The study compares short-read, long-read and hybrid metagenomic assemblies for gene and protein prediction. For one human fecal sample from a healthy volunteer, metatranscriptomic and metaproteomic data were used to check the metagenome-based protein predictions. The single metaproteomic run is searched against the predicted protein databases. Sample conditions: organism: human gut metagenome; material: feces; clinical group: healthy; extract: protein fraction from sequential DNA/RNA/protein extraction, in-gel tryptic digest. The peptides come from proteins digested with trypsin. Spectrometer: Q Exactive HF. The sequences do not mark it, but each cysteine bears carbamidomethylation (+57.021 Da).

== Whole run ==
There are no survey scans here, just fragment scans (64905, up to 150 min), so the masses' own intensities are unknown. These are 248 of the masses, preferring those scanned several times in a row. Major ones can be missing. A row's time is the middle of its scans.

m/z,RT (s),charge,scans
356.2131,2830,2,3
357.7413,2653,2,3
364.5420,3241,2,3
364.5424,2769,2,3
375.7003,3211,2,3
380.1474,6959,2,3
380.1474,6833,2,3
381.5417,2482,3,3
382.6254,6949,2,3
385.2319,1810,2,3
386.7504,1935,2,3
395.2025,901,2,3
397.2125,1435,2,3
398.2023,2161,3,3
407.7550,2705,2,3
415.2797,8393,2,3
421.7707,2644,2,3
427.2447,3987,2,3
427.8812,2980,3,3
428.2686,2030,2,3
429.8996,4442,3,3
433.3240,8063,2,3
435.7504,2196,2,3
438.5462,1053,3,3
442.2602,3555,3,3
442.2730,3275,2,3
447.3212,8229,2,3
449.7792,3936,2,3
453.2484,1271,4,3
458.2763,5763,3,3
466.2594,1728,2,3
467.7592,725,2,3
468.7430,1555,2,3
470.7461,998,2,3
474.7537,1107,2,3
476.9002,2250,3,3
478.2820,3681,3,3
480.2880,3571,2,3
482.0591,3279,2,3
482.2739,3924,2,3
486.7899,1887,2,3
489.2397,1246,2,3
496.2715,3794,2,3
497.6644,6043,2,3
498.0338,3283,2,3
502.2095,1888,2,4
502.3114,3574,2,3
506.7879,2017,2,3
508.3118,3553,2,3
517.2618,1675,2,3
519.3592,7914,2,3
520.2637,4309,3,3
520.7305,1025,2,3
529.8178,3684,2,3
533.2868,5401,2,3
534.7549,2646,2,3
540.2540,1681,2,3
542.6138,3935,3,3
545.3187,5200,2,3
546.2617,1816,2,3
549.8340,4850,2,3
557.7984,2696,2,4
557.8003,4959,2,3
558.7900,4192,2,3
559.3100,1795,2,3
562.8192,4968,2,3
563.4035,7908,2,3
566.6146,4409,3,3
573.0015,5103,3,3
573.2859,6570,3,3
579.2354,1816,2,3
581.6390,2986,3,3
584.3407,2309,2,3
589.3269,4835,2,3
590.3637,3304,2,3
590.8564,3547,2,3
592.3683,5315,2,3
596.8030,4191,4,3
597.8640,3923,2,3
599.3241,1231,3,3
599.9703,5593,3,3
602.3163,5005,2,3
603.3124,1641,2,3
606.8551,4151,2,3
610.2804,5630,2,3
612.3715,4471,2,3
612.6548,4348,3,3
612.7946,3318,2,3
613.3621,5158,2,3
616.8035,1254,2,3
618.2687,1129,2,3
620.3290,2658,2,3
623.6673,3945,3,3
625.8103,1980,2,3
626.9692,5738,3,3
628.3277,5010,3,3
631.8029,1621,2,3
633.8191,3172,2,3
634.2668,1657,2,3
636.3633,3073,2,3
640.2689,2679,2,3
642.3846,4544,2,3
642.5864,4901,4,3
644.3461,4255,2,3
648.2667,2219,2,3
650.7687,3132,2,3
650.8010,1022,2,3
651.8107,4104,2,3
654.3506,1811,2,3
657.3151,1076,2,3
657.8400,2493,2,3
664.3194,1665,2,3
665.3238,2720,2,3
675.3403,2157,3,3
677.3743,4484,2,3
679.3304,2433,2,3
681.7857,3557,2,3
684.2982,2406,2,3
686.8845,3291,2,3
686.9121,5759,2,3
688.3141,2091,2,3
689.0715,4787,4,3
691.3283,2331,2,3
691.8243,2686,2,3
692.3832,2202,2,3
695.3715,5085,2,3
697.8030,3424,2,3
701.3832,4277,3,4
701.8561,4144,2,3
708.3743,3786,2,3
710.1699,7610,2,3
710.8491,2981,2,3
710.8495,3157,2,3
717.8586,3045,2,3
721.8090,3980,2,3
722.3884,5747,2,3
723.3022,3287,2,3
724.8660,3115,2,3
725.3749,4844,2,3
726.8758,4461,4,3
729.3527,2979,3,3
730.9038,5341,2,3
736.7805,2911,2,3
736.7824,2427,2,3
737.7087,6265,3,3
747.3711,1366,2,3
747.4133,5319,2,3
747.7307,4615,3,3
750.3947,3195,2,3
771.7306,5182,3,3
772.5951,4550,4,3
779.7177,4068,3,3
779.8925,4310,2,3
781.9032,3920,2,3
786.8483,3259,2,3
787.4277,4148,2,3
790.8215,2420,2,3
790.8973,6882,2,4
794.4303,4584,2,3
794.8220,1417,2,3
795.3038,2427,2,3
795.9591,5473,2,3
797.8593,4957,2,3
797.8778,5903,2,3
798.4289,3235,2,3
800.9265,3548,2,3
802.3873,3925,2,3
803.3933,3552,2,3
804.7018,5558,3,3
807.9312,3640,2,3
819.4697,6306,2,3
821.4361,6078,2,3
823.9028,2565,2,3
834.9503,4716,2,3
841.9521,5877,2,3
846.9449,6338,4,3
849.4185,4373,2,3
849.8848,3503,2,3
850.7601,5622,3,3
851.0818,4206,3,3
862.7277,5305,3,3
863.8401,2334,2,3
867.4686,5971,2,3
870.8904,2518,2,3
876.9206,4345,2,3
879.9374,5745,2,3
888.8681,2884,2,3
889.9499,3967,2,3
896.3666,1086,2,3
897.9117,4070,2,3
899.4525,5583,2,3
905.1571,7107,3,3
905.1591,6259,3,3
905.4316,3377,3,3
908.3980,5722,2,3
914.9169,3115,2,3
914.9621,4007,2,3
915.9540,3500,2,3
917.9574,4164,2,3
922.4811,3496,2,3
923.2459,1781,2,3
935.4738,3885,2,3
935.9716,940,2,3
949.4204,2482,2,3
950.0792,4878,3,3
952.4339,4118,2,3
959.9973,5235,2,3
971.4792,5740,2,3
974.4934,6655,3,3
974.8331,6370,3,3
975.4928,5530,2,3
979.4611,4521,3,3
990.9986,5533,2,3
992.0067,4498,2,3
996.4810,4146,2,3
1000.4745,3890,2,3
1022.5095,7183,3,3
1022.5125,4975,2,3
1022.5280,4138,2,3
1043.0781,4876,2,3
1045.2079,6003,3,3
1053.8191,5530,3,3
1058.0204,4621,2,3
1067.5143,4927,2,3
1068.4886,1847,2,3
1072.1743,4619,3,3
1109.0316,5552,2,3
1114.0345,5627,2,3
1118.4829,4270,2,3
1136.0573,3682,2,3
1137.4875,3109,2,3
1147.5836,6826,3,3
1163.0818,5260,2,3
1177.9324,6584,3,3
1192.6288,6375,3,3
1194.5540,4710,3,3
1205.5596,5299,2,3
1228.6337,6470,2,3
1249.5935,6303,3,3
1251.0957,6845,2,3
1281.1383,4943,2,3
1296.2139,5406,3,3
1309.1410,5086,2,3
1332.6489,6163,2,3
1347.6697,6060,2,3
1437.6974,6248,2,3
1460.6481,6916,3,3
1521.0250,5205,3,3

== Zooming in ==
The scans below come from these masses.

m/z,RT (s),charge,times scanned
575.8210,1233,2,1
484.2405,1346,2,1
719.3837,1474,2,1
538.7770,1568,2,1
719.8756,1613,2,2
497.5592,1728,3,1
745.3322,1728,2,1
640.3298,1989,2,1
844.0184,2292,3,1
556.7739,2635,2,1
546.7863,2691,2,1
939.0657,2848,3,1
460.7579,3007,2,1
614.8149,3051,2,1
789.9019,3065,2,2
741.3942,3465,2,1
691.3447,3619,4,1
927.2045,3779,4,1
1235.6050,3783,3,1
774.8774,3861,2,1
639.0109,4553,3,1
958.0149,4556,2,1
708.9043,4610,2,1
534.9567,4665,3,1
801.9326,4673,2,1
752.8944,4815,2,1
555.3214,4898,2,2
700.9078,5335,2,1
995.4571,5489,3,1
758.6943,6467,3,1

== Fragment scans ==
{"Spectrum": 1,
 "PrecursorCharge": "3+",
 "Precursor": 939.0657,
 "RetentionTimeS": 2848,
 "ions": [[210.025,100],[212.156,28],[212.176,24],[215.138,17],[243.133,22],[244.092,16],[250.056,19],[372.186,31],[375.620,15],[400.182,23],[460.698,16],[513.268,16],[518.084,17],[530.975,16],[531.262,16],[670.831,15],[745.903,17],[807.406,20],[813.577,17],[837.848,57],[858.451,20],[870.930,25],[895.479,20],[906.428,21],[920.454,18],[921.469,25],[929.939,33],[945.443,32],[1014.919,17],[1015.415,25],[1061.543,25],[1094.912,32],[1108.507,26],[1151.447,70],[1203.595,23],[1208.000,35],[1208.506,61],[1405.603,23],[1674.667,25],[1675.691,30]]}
Rank 1: not identified

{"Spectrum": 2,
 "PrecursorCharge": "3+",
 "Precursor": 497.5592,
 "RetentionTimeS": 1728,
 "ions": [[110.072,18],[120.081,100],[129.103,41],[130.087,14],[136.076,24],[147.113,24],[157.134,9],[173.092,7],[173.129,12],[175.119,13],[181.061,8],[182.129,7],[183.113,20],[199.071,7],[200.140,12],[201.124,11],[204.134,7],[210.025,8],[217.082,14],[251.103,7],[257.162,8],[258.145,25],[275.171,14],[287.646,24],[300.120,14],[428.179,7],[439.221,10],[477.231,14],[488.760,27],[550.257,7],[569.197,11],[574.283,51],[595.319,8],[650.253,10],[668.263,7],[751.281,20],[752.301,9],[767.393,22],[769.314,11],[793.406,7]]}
Rank 1: DGGDHSVTFPSDQK via the M+1 peak [0.99]
Peak annotations: 147.113 is y1, 275.171 is y2, 477.231 is y4, 574.283 is y5, 287.646 is y5 2+, 569.197 is b6, 668.263 is b7, 769.314 is b8, 129.103 is y1-H2O, 130.087 is y1-NH3, 257.162 is y2-H2O, 258.145 is y2-NH3, 650.253 is b7-H2O, 173.129 is internal VT-CO, 183.113 is internal VT-H2O, 201.124 is internal VT, 300.120 is internal PSD, 428.179 is internal PSDQ, 110.072 is immonium H, 120.081 is immonium F

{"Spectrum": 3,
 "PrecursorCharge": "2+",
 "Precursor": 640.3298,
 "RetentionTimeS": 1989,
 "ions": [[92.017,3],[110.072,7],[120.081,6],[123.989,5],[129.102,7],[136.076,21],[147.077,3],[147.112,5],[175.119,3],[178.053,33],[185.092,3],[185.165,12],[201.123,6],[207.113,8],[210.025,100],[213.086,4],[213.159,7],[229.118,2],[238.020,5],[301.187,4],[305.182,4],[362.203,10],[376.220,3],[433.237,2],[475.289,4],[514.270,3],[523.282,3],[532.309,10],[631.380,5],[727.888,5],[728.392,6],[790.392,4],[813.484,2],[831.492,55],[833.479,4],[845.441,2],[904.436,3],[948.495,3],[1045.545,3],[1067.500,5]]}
Rank 1: AYPDTTVVANTK [0.99]
Peak annotations: 147.112 is y1, 362.203 is y3, 433.237 is y4, 532.309 is y5, 631.380 is y6, 833.479 is y8, 948.495 is y9, 1045.545 is y10, 523.282 is y10 2+, 129.102 is y1-H2O, 514.270 is y10-H2O 2+, 207.113 is a2, 136.076 is immonium Y

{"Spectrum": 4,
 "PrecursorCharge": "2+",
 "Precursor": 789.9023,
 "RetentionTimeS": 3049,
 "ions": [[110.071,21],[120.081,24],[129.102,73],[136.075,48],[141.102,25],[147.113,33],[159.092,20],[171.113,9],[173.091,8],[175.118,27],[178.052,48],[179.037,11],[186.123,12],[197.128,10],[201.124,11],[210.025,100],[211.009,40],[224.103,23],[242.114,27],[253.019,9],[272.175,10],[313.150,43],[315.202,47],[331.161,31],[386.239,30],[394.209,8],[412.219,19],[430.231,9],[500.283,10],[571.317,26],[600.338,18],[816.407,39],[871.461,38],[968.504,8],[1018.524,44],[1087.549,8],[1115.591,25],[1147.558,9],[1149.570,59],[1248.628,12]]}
Rank 1: GTTAVMFSNVANAPAK [0.99]
Peak annotations: 147.113 is y1, 315.202 is y3, 386.239 is y4, 500.283 is y5, 571.317 is y6, 871.461 is y9, 1018.524 is y10, 1149.570 is y11, 1248.628 is y12, 331.161 is b4, 430.231 is b5, 129.102 is y1-H2O, 201.124 is y2-NH3, 242.114 is b3-H2O, 313.150 is b4-H2O, 412.219 is b5-H2O, 171.113 is internal AV, 173.091 is internal TA, 120.081 is immonium F

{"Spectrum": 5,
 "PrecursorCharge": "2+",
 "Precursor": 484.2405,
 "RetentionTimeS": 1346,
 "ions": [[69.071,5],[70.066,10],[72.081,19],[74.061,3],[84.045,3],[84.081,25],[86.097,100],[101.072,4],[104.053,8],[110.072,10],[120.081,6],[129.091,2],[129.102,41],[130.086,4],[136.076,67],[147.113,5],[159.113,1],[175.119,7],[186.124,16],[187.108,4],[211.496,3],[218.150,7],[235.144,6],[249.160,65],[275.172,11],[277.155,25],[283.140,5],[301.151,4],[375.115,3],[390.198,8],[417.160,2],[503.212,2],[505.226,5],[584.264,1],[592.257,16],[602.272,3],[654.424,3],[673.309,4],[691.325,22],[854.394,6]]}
Rank 1: IYVSDDGKA [0.99]
Peak annotations: 218.150 is y2, 275.172 is y3, 390.198 is y4, 505.226 is y5, 592.257 is y6, 691.325 is y7, 854.394 is y8, 277.155 is b2, 673.309 is y7-H2O, 249.160 is a2, 159.113 is internal VS-CO, 186.124 is internal GK, 187.108 is internal VS, 301.151 is internal DGK, 375.115 is internal SDDG, 417.160 is internal VSDD, 72.081 is immonium V, 84.081 is immonium K-NH3, 86.097 is immonium L/I, 136.076 is immonium Y

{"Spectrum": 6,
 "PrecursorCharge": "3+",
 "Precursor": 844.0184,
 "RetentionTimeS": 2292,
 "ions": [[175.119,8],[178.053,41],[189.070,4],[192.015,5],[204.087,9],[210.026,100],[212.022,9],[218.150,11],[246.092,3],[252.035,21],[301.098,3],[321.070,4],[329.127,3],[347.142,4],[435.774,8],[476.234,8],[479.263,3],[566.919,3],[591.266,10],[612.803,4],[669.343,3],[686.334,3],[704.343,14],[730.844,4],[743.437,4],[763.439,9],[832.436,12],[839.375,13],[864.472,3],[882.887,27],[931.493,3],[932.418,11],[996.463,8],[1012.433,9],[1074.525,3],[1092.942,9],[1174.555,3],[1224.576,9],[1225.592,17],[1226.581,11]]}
Rank 1: GMGTCCVSGCGNDNEVKIDEEAK [0.99]
Peak annotations: 218.150 is y2, 476.234 is y4, 591.266 is y5, 704.343 is y6, 832.436 is y7, 931.493 is y8, 730.844 is y13 2+, 839.375 is y15 2+, 882.887 is y16 2+, 932.418 is y17 2+, 1012.433 is y18 2+, 189.070 is b2, 246.092 is b3, 347.142 is b4, 686.334 is y6-H2O, 329.127 is b4-H2O

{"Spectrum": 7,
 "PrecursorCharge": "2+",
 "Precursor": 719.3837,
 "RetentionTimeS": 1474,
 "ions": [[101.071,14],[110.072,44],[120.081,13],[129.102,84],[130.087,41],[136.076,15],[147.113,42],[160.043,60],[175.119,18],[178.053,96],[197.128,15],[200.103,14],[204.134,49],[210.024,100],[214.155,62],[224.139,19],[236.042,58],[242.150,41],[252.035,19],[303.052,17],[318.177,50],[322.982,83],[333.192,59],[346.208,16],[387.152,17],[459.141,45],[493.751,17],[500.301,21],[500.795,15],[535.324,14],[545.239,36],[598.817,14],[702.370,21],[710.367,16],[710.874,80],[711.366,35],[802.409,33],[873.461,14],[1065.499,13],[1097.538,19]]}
Rank 1: QLVSHAHFTVNGK [0.99]
Peak annotations: 147.113 is y1, 204.134 is y2, 318.177 is y3, 802.409 is y7, 873.461 is y8, 1097.538 is y10, 598.817 is y11 2+, 242.150 is b2, 129.102 is y1-H2O, 130.087 is y1-NH3, 224.139 is b2-H2O, 101.071 is a1, 214.155 is a2, 710.367 is p-H2O 2+, 710.874 is p-NH3 2+, 110.072 is immonium H, 120.081 is immonium F

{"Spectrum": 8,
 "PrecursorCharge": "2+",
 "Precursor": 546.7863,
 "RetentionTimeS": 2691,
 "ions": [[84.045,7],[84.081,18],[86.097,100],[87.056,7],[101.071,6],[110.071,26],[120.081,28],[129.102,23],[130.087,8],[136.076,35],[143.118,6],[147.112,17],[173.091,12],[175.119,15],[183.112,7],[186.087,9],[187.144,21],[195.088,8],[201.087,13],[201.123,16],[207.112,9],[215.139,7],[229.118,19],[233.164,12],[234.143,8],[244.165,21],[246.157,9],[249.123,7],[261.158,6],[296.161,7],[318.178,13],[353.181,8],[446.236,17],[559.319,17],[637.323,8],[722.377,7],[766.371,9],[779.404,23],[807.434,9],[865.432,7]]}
Rank 1: EALGYIAEAR [0.99]
Peak annotations: 175.119 is y1, 246.157 is y2, 446.236 is y4, 559.319 is y5, 722.377 is y6, 779.404 is y7, 201.087 is b2, 296.161 is b3-H2O, 353.181 is b4-H2O, 173.091 is a2, 84.045 is immonium E-H2O, 86.097 is immonium L/I, 136.076 is immonium Y

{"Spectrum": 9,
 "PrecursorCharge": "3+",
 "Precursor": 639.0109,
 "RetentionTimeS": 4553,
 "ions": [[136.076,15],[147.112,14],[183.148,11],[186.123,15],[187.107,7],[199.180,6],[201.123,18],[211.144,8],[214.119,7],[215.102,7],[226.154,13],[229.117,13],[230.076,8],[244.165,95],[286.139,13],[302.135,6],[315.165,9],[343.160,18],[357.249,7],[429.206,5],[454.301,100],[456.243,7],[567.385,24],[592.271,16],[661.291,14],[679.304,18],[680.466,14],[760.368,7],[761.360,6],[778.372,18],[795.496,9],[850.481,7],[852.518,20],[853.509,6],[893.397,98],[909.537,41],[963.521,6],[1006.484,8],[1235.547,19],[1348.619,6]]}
Rank 1: KGDQYSVDLGGDLIPLPK [0.99]
Peak annotations: 147.112 is y1, 244.165 is y2, 357.249 is y3, 454.301 is y4, 567.385 is y5, 680.466 is y6, 795.496 is y7, 852.518 is y8, 909.537 is y9, 186.123 is b2, 429.206 is b4, 592.271 is b5, 679.304 is b6, 778.372 is b7, 893.397 is b8, 1006.484 is b9, 1235.547 is b12, 226.154 is y2-H2O, 661.291 is b6-H2O, 183.148 is internal IP-CO, 187.107 is internal SV, 201.123 is internal DL-CO, 211.144 is internal IP, 215.102 is internal VD, 229.117 is internal DL, 230.076 is internal GGD, 286.139 is internal DLG, 302.135 is internal SVD, 343.160 is internal DLGG, 136.076 is immonium Y

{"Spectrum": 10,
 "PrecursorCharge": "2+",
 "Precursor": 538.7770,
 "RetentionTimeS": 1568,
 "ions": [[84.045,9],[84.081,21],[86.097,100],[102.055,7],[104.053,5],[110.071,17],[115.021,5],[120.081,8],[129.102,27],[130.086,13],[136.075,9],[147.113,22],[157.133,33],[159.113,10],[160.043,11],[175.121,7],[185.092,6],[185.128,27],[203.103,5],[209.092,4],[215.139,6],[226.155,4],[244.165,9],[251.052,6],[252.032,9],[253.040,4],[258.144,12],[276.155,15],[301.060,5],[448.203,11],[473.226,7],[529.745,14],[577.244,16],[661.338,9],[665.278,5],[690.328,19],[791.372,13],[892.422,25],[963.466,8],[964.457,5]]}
Rank 1: LATTLEGDEK [0.99]
Peak annotations: 147.113 is y1, 276.155 is y2, 448.203 is y4, 577.244 is y5, 690.328 is y6, 791.372 is y7, 892.422 is y8, 963.466 is y9, 185.128 is b2, 129.102 is y1-H2O, 130.086 is y1-NH3, 258.144 is y2-H2O, 473.226 is y9-H2O 2+, 157.133 is a2, 185.092 is internal TT-H2O, 203.103 is internal TT, 215.139 is internal TL, 84.045 is immonium E-H2O, 84.081 is immonium K-NH3, 86.097 is immonium L/I, 102.055 is immonium E

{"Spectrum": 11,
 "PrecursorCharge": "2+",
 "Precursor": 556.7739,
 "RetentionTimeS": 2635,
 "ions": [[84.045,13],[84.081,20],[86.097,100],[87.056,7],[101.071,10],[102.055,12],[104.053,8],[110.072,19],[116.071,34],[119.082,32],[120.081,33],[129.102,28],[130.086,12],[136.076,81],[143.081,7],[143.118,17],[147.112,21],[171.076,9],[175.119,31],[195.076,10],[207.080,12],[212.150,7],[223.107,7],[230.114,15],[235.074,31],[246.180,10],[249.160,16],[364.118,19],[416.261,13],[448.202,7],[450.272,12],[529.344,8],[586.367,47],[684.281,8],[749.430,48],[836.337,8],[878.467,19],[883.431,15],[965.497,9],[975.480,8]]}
Rank 1: M(ox)SEYGLQLR [0.99]
Peak annotations: 175.119 is y1, 416.261 is y3, 529.344 is y4, 586.367 is y5, 749.430 is y6, 878.467 is y7, 965.497 is y8, 235.074 is b2, 364.118 is b3, 171.076 is b2-CH4SO, 207.080 is a2, 84.045 is immonium E-H2O, 86.097 is immonium L/I, 101.071 is immonium Q, 102.055 is immonium E, 104.053 is immonium M, 136.076 is immonium Y

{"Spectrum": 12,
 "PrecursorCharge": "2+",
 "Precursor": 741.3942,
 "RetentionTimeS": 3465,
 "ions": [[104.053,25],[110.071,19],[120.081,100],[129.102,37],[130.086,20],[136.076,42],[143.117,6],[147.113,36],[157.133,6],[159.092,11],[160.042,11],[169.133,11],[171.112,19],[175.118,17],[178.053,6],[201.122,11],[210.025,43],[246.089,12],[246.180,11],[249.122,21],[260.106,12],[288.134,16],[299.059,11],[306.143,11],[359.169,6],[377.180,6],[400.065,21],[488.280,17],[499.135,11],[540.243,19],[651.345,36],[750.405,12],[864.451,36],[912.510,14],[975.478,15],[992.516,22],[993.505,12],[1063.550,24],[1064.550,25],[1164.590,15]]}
Rank 1: LGFTAQNVYNQVK [0.99]
Peak annotations: 147.113 is y1, 246.180 is y2, 488.280 is y4, 651.345 is y5, 750.405 is y6, 864.451 is y7, 992.516 is y8, 1063.550 is y9, 1164.590 is y10, 171.112 is b2, 129.102 is y1-H2O, 130.086 is y1-NH3, 975.478 is y8-NH3, 143.117 is a2, 249.122 is internal FT, 288.134 is internal GFT-H2O, 306.143 is internal GFT, 377.180 is internal NVY, 120.081 is immonium F, 136.076 is immonium Y, 1064.550 is y9 isotope

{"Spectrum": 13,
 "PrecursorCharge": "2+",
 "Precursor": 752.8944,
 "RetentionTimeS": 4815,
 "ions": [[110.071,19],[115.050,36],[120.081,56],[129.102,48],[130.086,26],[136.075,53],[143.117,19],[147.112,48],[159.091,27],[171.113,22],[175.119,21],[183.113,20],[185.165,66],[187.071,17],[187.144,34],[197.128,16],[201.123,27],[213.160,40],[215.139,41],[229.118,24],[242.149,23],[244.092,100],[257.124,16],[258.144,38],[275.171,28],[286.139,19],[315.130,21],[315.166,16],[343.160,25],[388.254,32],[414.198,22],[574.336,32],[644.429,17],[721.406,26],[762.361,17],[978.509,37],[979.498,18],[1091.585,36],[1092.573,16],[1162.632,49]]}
Rank 1: GGEVALEQFWIQK [0.99]
Peak annotations: 147.112 is y1, 275.171 is y2, 388.254 is y3, 574.336 is y4, 721.406 is y5, 978.509 is y7, 1091.585 is y8, 1162.632 is y9, 115.050 is b2, 244.092 is b3, 343.160 is b4, 414.198 is b5, 129.102 is y1-H2O, 130.086 is y1-NH3, 258.144 is y2-NH3, 315.166 is a4, 143.117 is internal VA-CO, 171.113 is internal VA, 187.071 is internal GE, 201.123 is internal EV-CO, 229.118 is internal EV, 242.149 is internal IQ, 286.139 is internal GEV, 120.081 is immonium F, 159.091 is immonium W

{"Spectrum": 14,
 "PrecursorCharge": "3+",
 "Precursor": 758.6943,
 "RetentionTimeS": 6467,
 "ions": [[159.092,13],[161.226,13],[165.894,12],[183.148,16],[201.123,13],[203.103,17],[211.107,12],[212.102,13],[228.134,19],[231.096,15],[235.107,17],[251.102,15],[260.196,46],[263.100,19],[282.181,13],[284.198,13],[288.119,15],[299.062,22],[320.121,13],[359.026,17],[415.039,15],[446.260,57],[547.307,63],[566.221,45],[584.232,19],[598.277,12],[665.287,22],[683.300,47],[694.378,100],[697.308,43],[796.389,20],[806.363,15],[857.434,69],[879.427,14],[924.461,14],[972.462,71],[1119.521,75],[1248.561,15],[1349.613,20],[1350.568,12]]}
Rank 1: IN(deam)GFTYVQTEFDYFTGELK via the M+1 peak [0.85]
Peak annotations: 260.196 is y2, 446.260 is y4, 547.307 is y5, 694.378 is y6, 857.434 is y7, 972.462 is y8, 1119.521 is y9, 1248.561 is y10, 1349.613 is y11, 697.308 is b6, 796.389 is b7, 924.461 is b8, 211.107 is b2-H2O, 201.123 is a2, 203.103 is internal TE-CO, 228.134 is internal VQ, 231.096 is internal TE, 235.107 is internal FD-CO, 263.100 is internal FD, 288.119 is internal TGE, 320.121 is internal N(deam)GF

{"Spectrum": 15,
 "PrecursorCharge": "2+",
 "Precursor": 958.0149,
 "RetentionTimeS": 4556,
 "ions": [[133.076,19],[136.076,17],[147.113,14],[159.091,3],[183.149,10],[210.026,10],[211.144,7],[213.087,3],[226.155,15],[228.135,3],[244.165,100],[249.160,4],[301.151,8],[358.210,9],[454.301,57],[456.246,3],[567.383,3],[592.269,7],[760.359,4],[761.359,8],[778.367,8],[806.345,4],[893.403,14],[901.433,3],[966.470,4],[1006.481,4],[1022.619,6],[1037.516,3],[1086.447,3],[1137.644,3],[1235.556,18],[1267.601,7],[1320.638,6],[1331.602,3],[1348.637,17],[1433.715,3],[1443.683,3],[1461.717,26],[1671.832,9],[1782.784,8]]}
Same neutral mass as scan 9, in a different charge state and at about the same time. The peaks in common include that scan's b7, b8, b9, b12, y1, y2, y4 and y5.
Rank 1: KGDQYSVDLGGDLIPLPK [0.99]
Peak annotations: 147.113 is y1, 244.165 is y2, 454.301 is y4, 567.383 is y5, 1022.619 is y10, 1137.644 is y11, 301.151 is b3, 592.269 is b5, 778.367 is b7, 893.403 is b8, 1006.481 is b9, 1235.556 is b12, 1348.637 is b13, 1461.717 is b14, 1671.832 is b16, 226.155 is y2-H2O, 760.359 is b7-H2O, 1331.602 is b13-NH3, 1443.683 is b14-H2O, 1320.638 is a13, 1433.715 is a14, 183.149 is internal IP-CO, 211.144 is internal IP, 228.135 is internal LGG, 136.076 is immonium Y

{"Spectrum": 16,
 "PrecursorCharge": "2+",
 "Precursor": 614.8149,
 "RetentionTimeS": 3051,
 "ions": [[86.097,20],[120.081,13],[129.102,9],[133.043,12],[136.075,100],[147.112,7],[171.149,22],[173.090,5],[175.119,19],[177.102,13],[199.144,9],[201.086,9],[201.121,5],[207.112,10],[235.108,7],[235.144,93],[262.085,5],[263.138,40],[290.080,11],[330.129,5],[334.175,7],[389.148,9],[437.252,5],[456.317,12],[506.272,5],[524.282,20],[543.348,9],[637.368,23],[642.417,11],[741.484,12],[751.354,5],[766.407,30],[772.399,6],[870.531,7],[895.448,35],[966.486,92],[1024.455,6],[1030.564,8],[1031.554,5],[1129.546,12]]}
Rank 1: VYAEELSYVR [0.99]
Peak annotations: 175.119 is y1, 437.252 is y3, 524.282 is y4, 637.368 is y5, 766.407 is y6, 895.448 is y7, 966.486 is y8, 1129.546 is y9, 263.138 is b2, 334.175 is b3, 506.272 is y4-H2O, 235.144 is a2, 173.090 is internal AE-CO, 201.086 is internal AE, 201.121 is internal LS, 207.112 is internal YA-CO, 235.108 is internal YA, 330.129 is internal AEE, 86.097 is immonium L/I, 136.075 is immonium Y
Likely co-fragmented peptide: VVCEVVSPLVK (2+), giving 147.112 is y1, 199.144 is b2, 456.317 is y4, 543.348 is y5, 642.417 is y6, 741.484 is y7, 870.531 is y8, 1030.564 is y9

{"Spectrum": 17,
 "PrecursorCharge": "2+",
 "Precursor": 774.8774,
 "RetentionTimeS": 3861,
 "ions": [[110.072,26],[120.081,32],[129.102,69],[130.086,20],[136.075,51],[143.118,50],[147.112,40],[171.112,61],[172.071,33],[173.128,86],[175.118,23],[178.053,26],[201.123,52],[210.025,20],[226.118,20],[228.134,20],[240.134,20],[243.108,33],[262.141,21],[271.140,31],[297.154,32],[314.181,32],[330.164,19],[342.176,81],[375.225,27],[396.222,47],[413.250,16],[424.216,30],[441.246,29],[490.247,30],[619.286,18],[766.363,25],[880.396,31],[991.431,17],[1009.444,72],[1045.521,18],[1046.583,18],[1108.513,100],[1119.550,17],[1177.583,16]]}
Rank 1: VAGNVVENFEDIDK [0.99]
Peak annotations: 147.112 is y1, 262.141 is y2, 375.225 is y3, 490.247 is y4, 619.286 is y5, 766.363 is y6, 880.396 is y7, 1009.444 is y8, 1108.513 is y9, 171.112 is b2, 228.134 is b3, 342.176 is b4, 441.246 is b5, 129.102 is y1-H2O, 130.086 is y1-NH3, 991.431 is y8-H2O, 424.216 is b5-NH3, 143.118 is a2, 314.181 is a4, 413.250 is a5, 172.071 is internal GN, 243.108 is internal AGN, 271.140 is internal GNV, 120.081 is immonium F

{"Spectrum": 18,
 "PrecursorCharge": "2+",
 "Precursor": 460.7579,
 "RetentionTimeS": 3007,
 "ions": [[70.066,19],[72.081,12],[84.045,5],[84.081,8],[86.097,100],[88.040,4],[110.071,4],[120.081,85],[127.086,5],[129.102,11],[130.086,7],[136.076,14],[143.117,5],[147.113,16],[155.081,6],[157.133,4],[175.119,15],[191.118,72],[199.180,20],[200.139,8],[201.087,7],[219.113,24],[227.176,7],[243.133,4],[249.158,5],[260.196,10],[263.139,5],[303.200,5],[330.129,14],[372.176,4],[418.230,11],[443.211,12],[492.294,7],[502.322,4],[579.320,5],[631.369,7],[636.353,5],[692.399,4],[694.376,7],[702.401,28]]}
Rank 1: AFAEELIK [0.99]
Peak annotations: 147.113 is y1, 260.196 is y2, 502.322 is y4, 631.369 is y5, 702.401 is y6, 219.113 is b2, 129.102 is y1-H2O, 130.086 is y1-NH3, 191.118 is a2, 199.180 is internal LI-CO, 201.087 is internal AE, 227.176 is internal LI, 243.133 is internal EL, 330.129 is internal AEE, 372.176 is internal EEL, 443.211 is internal AEEL, 84.045 is immonium E-H2O, 84.081 is immonium K-NH3, 86.097 is immonium L/I, 120.081 is immonium F

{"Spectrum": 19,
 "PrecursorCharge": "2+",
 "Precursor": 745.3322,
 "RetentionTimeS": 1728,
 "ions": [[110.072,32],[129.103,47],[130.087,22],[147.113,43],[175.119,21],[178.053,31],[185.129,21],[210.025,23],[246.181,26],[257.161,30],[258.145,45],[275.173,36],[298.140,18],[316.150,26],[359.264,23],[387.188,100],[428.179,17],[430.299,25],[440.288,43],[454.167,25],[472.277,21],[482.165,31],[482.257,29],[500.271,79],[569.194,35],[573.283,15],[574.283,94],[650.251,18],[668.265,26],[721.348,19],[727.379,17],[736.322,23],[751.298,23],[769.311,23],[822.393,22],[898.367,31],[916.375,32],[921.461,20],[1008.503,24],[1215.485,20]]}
Rank 1: DGGDHSVTFPSDQK [0.99]
Peak annotations: 147.113 is y1, 275.173 is y2, 574.283 is y5, 721.348 is y6, 822.393 is y7, 921.461 is y8, 1008.503 is y9, 573.283 is y10 2+, 482.165 is b5, 569.194 is b6, 668.265 is b7, 769.311 is b8, 916.375 is b9, 1215.485 is b12, 129.103 is y1-H2O, 130.087 is y1-NH3, 257.161 is y2-H2O, 258.145 is y2-NH3, 650.251 is b7-H2O, 751.298 is b8-H2O, 898.367 is b9-H2O, 454.167 is a5, 736.322 is p-H2O 2+, 428.179 is internal PSDQ, 110.072 is immonium H

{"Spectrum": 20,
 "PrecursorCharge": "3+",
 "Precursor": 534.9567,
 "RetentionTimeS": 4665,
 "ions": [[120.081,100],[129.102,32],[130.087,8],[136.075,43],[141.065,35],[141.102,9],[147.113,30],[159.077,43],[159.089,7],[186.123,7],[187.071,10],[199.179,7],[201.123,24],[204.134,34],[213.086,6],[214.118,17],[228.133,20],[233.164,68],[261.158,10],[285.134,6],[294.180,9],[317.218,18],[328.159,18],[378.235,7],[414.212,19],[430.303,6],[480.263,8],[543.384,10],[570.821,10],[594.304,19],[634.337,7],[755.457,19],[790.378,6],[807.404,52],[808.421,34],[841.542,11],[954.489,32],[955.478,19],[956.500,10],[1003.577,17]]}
Rank 1: GEYIHFTPDLLLGK [0.99]
Peak annotations: 147.113 is y1, 204.134 is y2, 317.218 is y3, 430.303 is y4, 543.384 is y5, 755.457 is y7, 378.235 is y7 2+, 1003.577 is y9, 570.821 is y10 2+, 187.071 is b2, 129.102 is y1-H2O, 130.087 is y1-NH3, 186.123 is y2-H2O, 159.077 is a2, 213.086 is internal PD, 285.134 is internal HF, 414.212 is internal YIH, 120.081 is immonium F, 136.075 is immonium Y

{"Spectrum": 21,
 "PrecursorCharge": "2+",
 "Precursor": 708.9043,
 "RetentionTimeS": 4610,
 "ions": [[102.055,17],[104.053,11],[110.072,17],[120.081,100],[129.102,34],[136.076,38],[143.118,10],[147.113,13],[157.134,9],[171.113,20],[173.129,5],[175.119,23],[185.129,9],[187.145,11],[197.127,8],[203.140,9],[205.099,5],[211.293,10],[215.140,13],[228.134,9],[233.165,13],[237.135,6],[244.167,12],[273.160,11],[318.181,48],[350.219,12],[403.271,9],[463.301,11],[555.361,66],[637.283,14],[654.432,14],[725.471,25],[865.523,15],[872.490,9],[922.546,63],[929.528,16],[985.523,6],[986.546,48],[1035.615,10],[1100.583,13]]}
Rank 1: LGFLGGM(ox)AVPAVIR [0.99]
Peak annotations: 175.119 is y1, 555.361 is y5, 654.432 is y6, 725.471 is y7, 929.528 is y9, 986.546 is y10, 171.113 is b2, 318.181 is b3, 865.523 is y9-CH4SO, 922.546 is y10-CH4SO, 143.118 is a2, 197.127 is internal VP, 205.099 is internal GF, 228.134 is internal LGG, 104.053 is immonium M, 120.081 is immonium F

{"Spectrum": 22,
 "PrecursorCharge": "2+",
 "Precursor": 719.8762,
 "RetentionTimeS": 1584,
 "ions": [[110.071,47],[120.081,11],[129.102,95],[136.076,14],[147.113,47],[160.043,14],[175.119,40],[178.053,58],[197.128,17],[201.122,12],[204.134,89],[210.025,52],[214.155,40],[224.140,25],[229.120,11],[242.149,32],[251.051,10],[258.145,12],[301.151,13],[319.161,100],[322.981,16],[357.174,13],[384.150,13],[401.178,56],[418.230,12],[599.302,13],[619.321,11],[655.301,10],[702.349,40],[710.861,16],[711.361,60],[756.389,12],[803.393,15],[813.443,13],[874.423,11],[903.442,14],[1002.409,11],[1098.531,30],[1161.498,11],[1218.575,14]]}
Relative to scan 7, this peptide measures about 0.99 Da heavier. Shared peaks include scan 7's b2, y1 and y2. Shifted by that mass, divided by the ion's charge: that scan's y3 to 319.161, y10 to 1098.531, y11 2+ to 599.302.
Rank 1: QLVSHAHFTVN(deam)GK [0.99]
Peak annotations: 147.113 is y1, 204.134 is y2, 319.161 is y3, 418.230 is y4, 1098.531 is y10, 599.302 is y11 2+, 242.149 is b2, 129.102 is y1-H2O, 301.151 is y3-H2O, 224.140 is b2-H2O, 619.321 is b6-NH3, 903.442 is b8-NH3, 214.155 is a2, 710.861 is p-H2O 2+, 711.361 is p-NH3 2+, 201.122 is internal TV, 110.071 is immonium H, 120.081 is immonium F

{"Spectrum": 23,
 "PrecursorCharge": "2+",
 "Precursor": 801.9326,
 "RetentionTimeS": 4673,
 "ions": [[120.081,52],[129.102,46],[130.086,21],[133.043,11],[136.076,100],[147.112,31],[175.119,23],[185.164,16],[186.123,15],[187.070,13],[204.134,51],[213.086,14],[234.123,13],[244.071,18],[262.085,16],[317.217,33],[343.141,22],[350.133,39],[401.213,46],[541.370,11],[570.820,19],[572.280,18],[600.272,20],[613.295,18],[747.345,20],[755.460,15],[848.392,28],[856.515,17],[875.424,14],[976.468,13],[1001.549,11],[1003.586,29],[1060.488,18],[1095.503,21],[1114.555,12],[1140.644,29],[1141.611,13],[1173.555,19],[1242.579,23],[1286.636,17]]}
The same neutral mass as scan 20, in a different charge state and at about the same time. Shared peaks include scan 20's b2, y1, y2, y3, y7, y9 and y10 2+.
Rank 1: GEYIHFTPDLLLGK [0.99]
Peak annotations: 147.112 is y1, 204.134 is y2, 317.217 is y3, 755.460 is y7, 856.515 is y8, 1003.586 is y9, 1140.644 is y10, 570.820 is y10 2+, 187.070 is b2, 350.133 is b3, 600.272 is b5, 747.345 is b6, 848.392 is b7, 1060.488 is b9, 1173.555 is b10, 1286.636 is b11, 129.102 is y1-H2O, 130.086 is y1-NH3, 186.123 is y2-H2O, 572.280 is a5, 213.086 is internal PD, 120.081 is immonium F, 136.076 is immonium Y

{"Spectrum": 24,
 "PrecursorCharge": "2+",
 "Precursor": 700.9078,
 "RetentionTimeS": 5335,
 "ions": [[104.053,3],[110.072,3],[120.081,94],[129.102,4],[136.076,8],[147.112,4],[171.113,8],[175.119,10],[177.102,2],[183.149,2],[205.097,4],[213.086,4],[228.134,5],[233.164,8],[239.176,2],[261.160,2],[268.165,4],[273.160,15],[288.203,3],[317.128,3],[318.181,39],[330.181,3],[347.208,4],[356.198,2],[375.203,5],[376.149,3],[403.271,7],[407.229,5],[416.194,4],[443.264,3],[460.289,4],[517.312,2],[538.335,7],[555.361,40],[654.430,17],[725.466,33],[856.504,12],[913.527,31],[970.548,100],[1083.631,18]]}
Compared with scan 21, this peptide measures about 15.99 Da lighter. The peaks in common include that scan's b2, b3, y1, y5, y6 and y7. Moved by the same mass: that scan's y9 to 913.527, y10 to 970.548.
Rank 1: LGFLGGMAVPAVIR [0.99]
Peak annotations: 175.119 is y1, 288.203 is y2, 555.361 is y5, 654.430 is y6, 725.466 is y7, 856.504 is y8, 913.527 is y9, 970.548 is y10, 1083.631 is y11, 171.113 is b2, 318.181 is b3, 538.335 is y5-NH3, 177.102 is internal GF-CO, 205.097 is internal GF, 228.134 is internal LGG, 233.164 is internal FL-CO, 261.160 is internal FL, 268.165 is internal AVP, 317.128 is internal GGMA, 375.203 is internal GFLG, 104.053 is immonium M, 120.081 is immonium F

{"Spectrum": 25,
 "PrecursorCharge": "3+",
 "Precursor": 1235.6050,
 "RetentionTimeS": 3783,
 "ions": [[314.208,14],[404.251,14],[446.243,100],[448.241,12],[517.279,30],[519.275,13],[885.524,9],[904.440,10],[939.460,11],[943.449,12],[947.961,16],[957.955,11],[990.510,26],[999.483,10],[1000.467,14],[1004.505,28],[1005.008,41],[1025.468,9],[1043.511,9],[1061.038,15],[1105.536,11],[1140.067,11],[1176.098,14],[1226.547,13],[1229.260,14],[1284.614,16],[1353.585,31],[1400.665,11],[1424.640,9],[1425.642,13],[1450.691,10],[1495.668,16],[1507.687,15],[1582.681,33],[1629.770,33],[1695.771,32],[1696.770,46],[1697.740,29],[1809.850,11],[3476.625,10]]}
Rank 1: TIVYNVNHETLTKEDHIISAASCTTNCLAPMAK via the M+2 peak [0.85]
Peak annotations: 446.243 is y4, 517.279 is y5, 904.440 is y8, 1353.585 is y12, 1424.640 is y13, 1495.668 is y14, 1582.681 is y15, 1695.771 is y16, 314.208 is b3, 947.961 is b16 2+, 1004.505 is b17 2+, 1061.038 is b18 2+, 1140.067 is b20 2+, 939.460 is b16-NH3 2+, 1229.260 is p-NH3 3+, 1005.008 is b17 2+ isotope, 1425.642 is y13 isotope, 1696.770 is y16 isotope

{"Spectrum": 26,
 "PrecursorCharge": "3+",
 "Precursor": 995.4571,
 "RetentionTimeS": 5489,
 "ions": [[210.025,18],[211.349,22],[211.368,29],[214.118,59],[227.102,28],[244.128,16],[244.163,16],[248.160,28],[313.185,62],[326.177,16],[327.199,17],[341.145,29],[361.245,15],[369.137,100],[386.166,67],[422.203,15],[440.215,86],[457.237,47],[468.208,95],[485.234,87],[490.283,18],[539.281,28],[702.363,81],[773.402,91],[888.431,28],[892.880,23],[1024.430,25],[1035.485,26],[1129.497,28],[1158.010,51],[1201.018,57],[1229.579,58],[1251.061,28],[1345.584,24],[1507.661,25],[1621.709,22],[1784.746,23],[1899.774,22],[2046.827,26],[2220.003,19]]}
Rank 1: N(deam)GVNVVSGPIFDYNYDGHFDAPDEITK [0.70]; or NGVN(deam)VVSGPIFDYNYDGHFDAPDEITK [0.20]
Peak annotations, assuming the first: 248.160 is y2, 361.245 is y3, 490.283 is y4, 702.363 is y6, 773.402 is y7, 888.431 is y8, 1035.485 is y9, 1229.579 is y11, 1507.661 is y13, 1621.709 is y14, 1784.746 is y15, 892.880 is y15 2+, 1899.774 is y16, 1201.018 is y21 2+, 386.166 is b4, 485.234 is b5, 369.137 is b4-NH3, 468.208 is b5-NH3, 244.128 is a3, 457.237 is a5, 214.118 is internal VN, 313.185 is internal VNV

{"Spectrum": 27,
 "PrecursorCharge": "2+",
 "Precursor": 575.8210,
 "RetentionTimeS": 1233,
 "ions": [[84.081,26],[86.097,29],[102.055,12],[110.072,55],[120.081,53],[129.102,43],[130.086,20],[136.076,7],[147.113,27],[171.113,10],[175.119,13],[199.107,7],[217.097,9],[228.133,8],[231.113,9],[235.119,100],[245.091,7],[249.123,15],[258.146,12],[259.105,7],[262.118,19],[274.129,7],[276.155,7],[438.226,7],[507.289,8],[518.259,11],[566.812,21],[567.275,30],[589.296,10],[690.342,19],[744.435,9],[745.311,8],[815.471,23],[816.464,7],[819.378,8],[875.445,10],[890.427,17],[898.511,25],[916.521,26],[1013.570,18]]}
Rank 1: HPTAGTVAIGAR [0.90]
Peak annotations: 175.119 is y1, 744.435 is y8, 815.471 is y9, 916.521 is y10, 1013.570 is y11, 507.289 is y11 2+, 235.119 is b2, 898.511 is y10-H2O, 566.812 is p-H2O 2+, 171.113 is internal VA, 199.107 is internal PT, 258.146 is internal GTV, 86.097 is immonium L/I, 110.072 is immonium H
Likely co-fragmented peptide: FNAETAGENAK (2+), giving 147.113 is y1, 262.118 is b2, 518.259 is y5, 589.296 is y6, 690.342 is y7, 819.378 is y8

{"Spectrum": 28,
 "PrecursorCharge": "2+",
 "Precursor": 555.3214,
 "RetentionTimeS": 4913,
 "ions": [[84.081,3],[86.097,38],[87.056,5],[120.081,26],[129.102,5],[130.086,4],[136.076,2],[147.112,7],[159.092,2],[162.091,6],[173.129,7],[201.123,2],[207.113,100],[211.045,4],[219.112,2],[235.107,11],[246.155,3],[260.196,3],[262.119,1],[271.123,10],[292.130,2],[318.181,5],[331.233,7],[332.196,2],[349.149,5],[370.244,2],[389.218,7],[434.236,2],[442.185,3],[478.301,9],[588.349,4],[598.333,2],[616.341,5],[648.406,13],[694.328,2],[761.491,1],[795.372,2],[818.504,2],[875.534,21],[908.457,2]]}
Rank 1: SFGGIGIFAIK [0.99]
Peak annotations: 147.112 is y1, 260.196 is y2, 331.233 is y3, 478.301 is y4, 648.406 is y6, 761.491 is y7, 818.504 is y8, 875.534 is y9, 235.107 is b2, 292.130 is b3, 349.149 is b4, 129.102 is y1-H2O, 130.086 is y1-NH3, 207.113 is a2, 219.112 is internal FA, 262.119 is internal FGG, 318.181 is internal GIF, 332.196 is internal IFA, 389.218 is internal GIFA, 84.081 is immonium K-NH3, 86.097 is immonium L/I, 120.081 is immonium F

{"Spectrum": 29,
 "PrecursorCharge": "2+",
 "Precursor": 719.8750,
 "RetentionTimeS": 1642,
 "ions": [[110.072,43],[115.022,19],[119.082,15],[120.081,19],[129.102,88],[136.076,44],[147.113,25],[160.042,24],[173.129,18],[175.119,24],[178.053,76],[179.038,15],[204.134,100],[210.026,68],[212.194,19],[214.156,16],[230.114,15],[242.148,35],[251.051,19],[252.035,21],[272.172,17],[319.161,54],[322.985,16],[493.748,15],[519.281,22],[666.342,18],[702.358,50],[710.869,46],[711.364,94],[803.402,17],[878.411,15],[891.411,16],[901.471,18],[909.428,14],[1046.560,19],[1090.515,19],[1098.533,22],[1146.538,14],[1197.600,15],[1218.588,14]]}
The same precursor as scan 22. Recurring here: that scan's b2, y1, y2, y3 and y10.
Rank 1: QLVSHAHFTVN(deam)GK [0.99]
Peak annotations: 147.113 is y1, 204.134 is y2, 319.161 is y3, 519.281 is y5, 666.342 is y6, 803.402 is y7, 1098.533 is y10, 1197.600 is y11, 242.148 is b2, 129.102 is y1-H2O, 1218.588 is b11-NH3, 214.156 is a2, 710.869 is p-H2O 2+, 711.364 is p-NH3 2+, 110.072 is immonium H, 120.081 is immonium F

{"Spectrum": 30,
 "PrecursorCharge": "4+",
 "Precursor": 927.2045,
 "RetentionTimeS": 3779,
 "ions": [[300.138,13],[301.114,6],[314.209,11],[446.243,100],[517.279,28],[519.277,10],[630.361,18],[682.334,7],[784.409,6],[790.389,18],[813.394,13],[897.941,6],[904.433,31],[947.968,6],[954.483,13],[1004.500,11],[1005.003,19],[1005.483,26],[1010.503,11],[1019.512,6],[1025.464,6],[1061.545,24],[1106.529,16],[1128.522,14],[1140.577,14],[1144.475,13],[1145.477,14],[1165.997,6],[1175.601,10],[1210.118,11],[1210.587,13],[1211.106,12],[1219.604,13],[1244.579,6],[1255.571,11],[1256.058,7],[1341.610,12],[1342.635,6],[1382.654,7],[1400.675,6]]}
Rank 1: TIVYNVN(deam)HETLTKEDHIISAASCTTNCLAPMAK via the M+2 peak [0.35]; or TIVYN(deam)VNHETLTKEDHIISAASCTTNCLAPMAK via the M+2 peak [0.35]; or TIVYNVNHETLTKEDHIISAASCTTNCLAPMAK via the M+3 peak [0.20]
Either deamidation, or the instrument picked a heavier isotope.
Peak annotations, assuming the first: 446.243 is y4, 517.279 is y5, 630.361 is y6, 790.389 is y7, 904.433 is y8, 1005.483 is y9, 1106.529 is y10, 314.209 is b3, 1005.003 is b17 2+, 1061.545 is b18 2+, 1140.577 is b20 2+, 784.409 is b21 3+, 1219.604 is b22 2+, 1400.675 is b25 2+, 1025.464 is b27 3+, 1210.587 is b22-H2O 2+, 1211.106 is b22-NH3 2+, 300.138 is internal APM

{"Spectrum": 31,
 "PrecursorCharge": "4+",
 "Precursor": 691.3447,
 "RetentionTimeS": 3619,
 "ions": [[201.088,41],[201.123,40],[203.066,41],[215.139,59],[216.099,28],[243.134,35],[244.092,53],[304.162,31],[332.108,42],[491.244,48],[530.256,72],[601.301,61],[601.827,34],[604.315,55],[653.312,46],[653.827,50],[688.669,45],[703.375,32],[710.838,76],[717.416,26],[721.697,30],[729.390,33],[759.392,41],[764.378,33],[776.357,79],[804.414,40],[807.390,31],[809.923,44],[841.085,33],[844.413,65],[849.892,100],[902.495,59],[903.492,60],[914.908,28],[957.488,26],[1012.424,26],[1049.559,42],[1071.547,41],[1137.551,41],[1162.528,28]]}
Rank 1: ELVEQVASRPYDVLNSEEAREEAK via the M+1 peak [0.70]; or ELVEQ(deam)VASRPYDVLNSEEAREEAK [0.10]
Either deamidation, or the instrument picked a heavier isotope.
Peak annotations, assuming the first: 703.375 is y6, 1162.528 is y10, 688.669 is y18 3+, 721.697 is y19 3+, 764.378 is y20 3+, 807.390 is y21 3+, 243.134 is b2, 201.123 is y2-NH3, 1137.551 is y20-NH3 2+, 215.139 is a2

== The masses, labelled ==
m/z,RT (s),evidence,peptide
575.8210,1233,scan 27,HPTAGTVAIGAR
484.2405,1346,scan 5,IYVSDDGKA
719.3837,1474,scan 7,QLVSHAHFTVNGK
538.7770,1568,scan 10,LATTLEGDEK
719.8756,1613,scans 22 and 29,QLVSHAHFTVN(deam)GK
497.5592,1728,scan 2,DGGDHSVTFPSDQK via the M+1 peak
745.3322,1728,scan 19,DGGDHSVTFPSDQK
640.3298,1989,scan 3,AYPDTTVVANTK
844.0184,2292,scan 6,GMGTCCVSGCGNDNEVKIDEEAK
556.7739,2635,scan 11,M(ox)SEYGLQLR
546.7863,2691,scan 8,EALGYIAEAR
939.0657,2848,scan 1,unknown
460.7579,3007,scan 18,AFAEELIK
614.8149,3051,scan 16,VYAEELSYVR
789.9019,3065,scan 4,GTTAVMFSNVANAPAK
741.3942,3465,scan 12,LGFTAQNVYNQVK
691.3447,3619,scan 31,ELVEQVASRPYDVLNSEEAREEAK via the M+1 peak (uncertain)
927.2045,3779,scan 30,TIVYNVN(deam)HETLTKEDHIISAASCTTNCLAPMAK via the M+2 peak (uncertain)
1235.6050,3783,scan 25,TIVYNVNHETLTKEDHIISAASCTTNCLAPMAK via the M+2 peak
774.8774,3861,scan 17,VAGNVVENFEDIDK
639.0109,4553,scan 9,KGDQYSVDLGGDLIPLPK
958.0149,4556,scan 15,KGDQYSVDLGGDLIPLPK
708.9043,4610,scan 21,LGFLGGM(ox)AVPAVIR
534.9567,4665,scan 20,GEYIHFTPDLLLGK
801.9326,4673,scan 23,GEYIHFTPDLLLGK
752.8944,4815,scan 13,GGEVALEQFWIQK
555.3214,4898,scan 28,SFGGIGIFAIK
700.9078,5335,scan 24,LGFLGGMAVPAVIR
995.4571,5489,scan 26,N(deam)GVNVVSGPIFDYNYDGHFDAPDEITK (uncertain)
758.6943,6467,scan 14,IN(deam)GFTYVQTEFDYFTGELK via the M+1 peak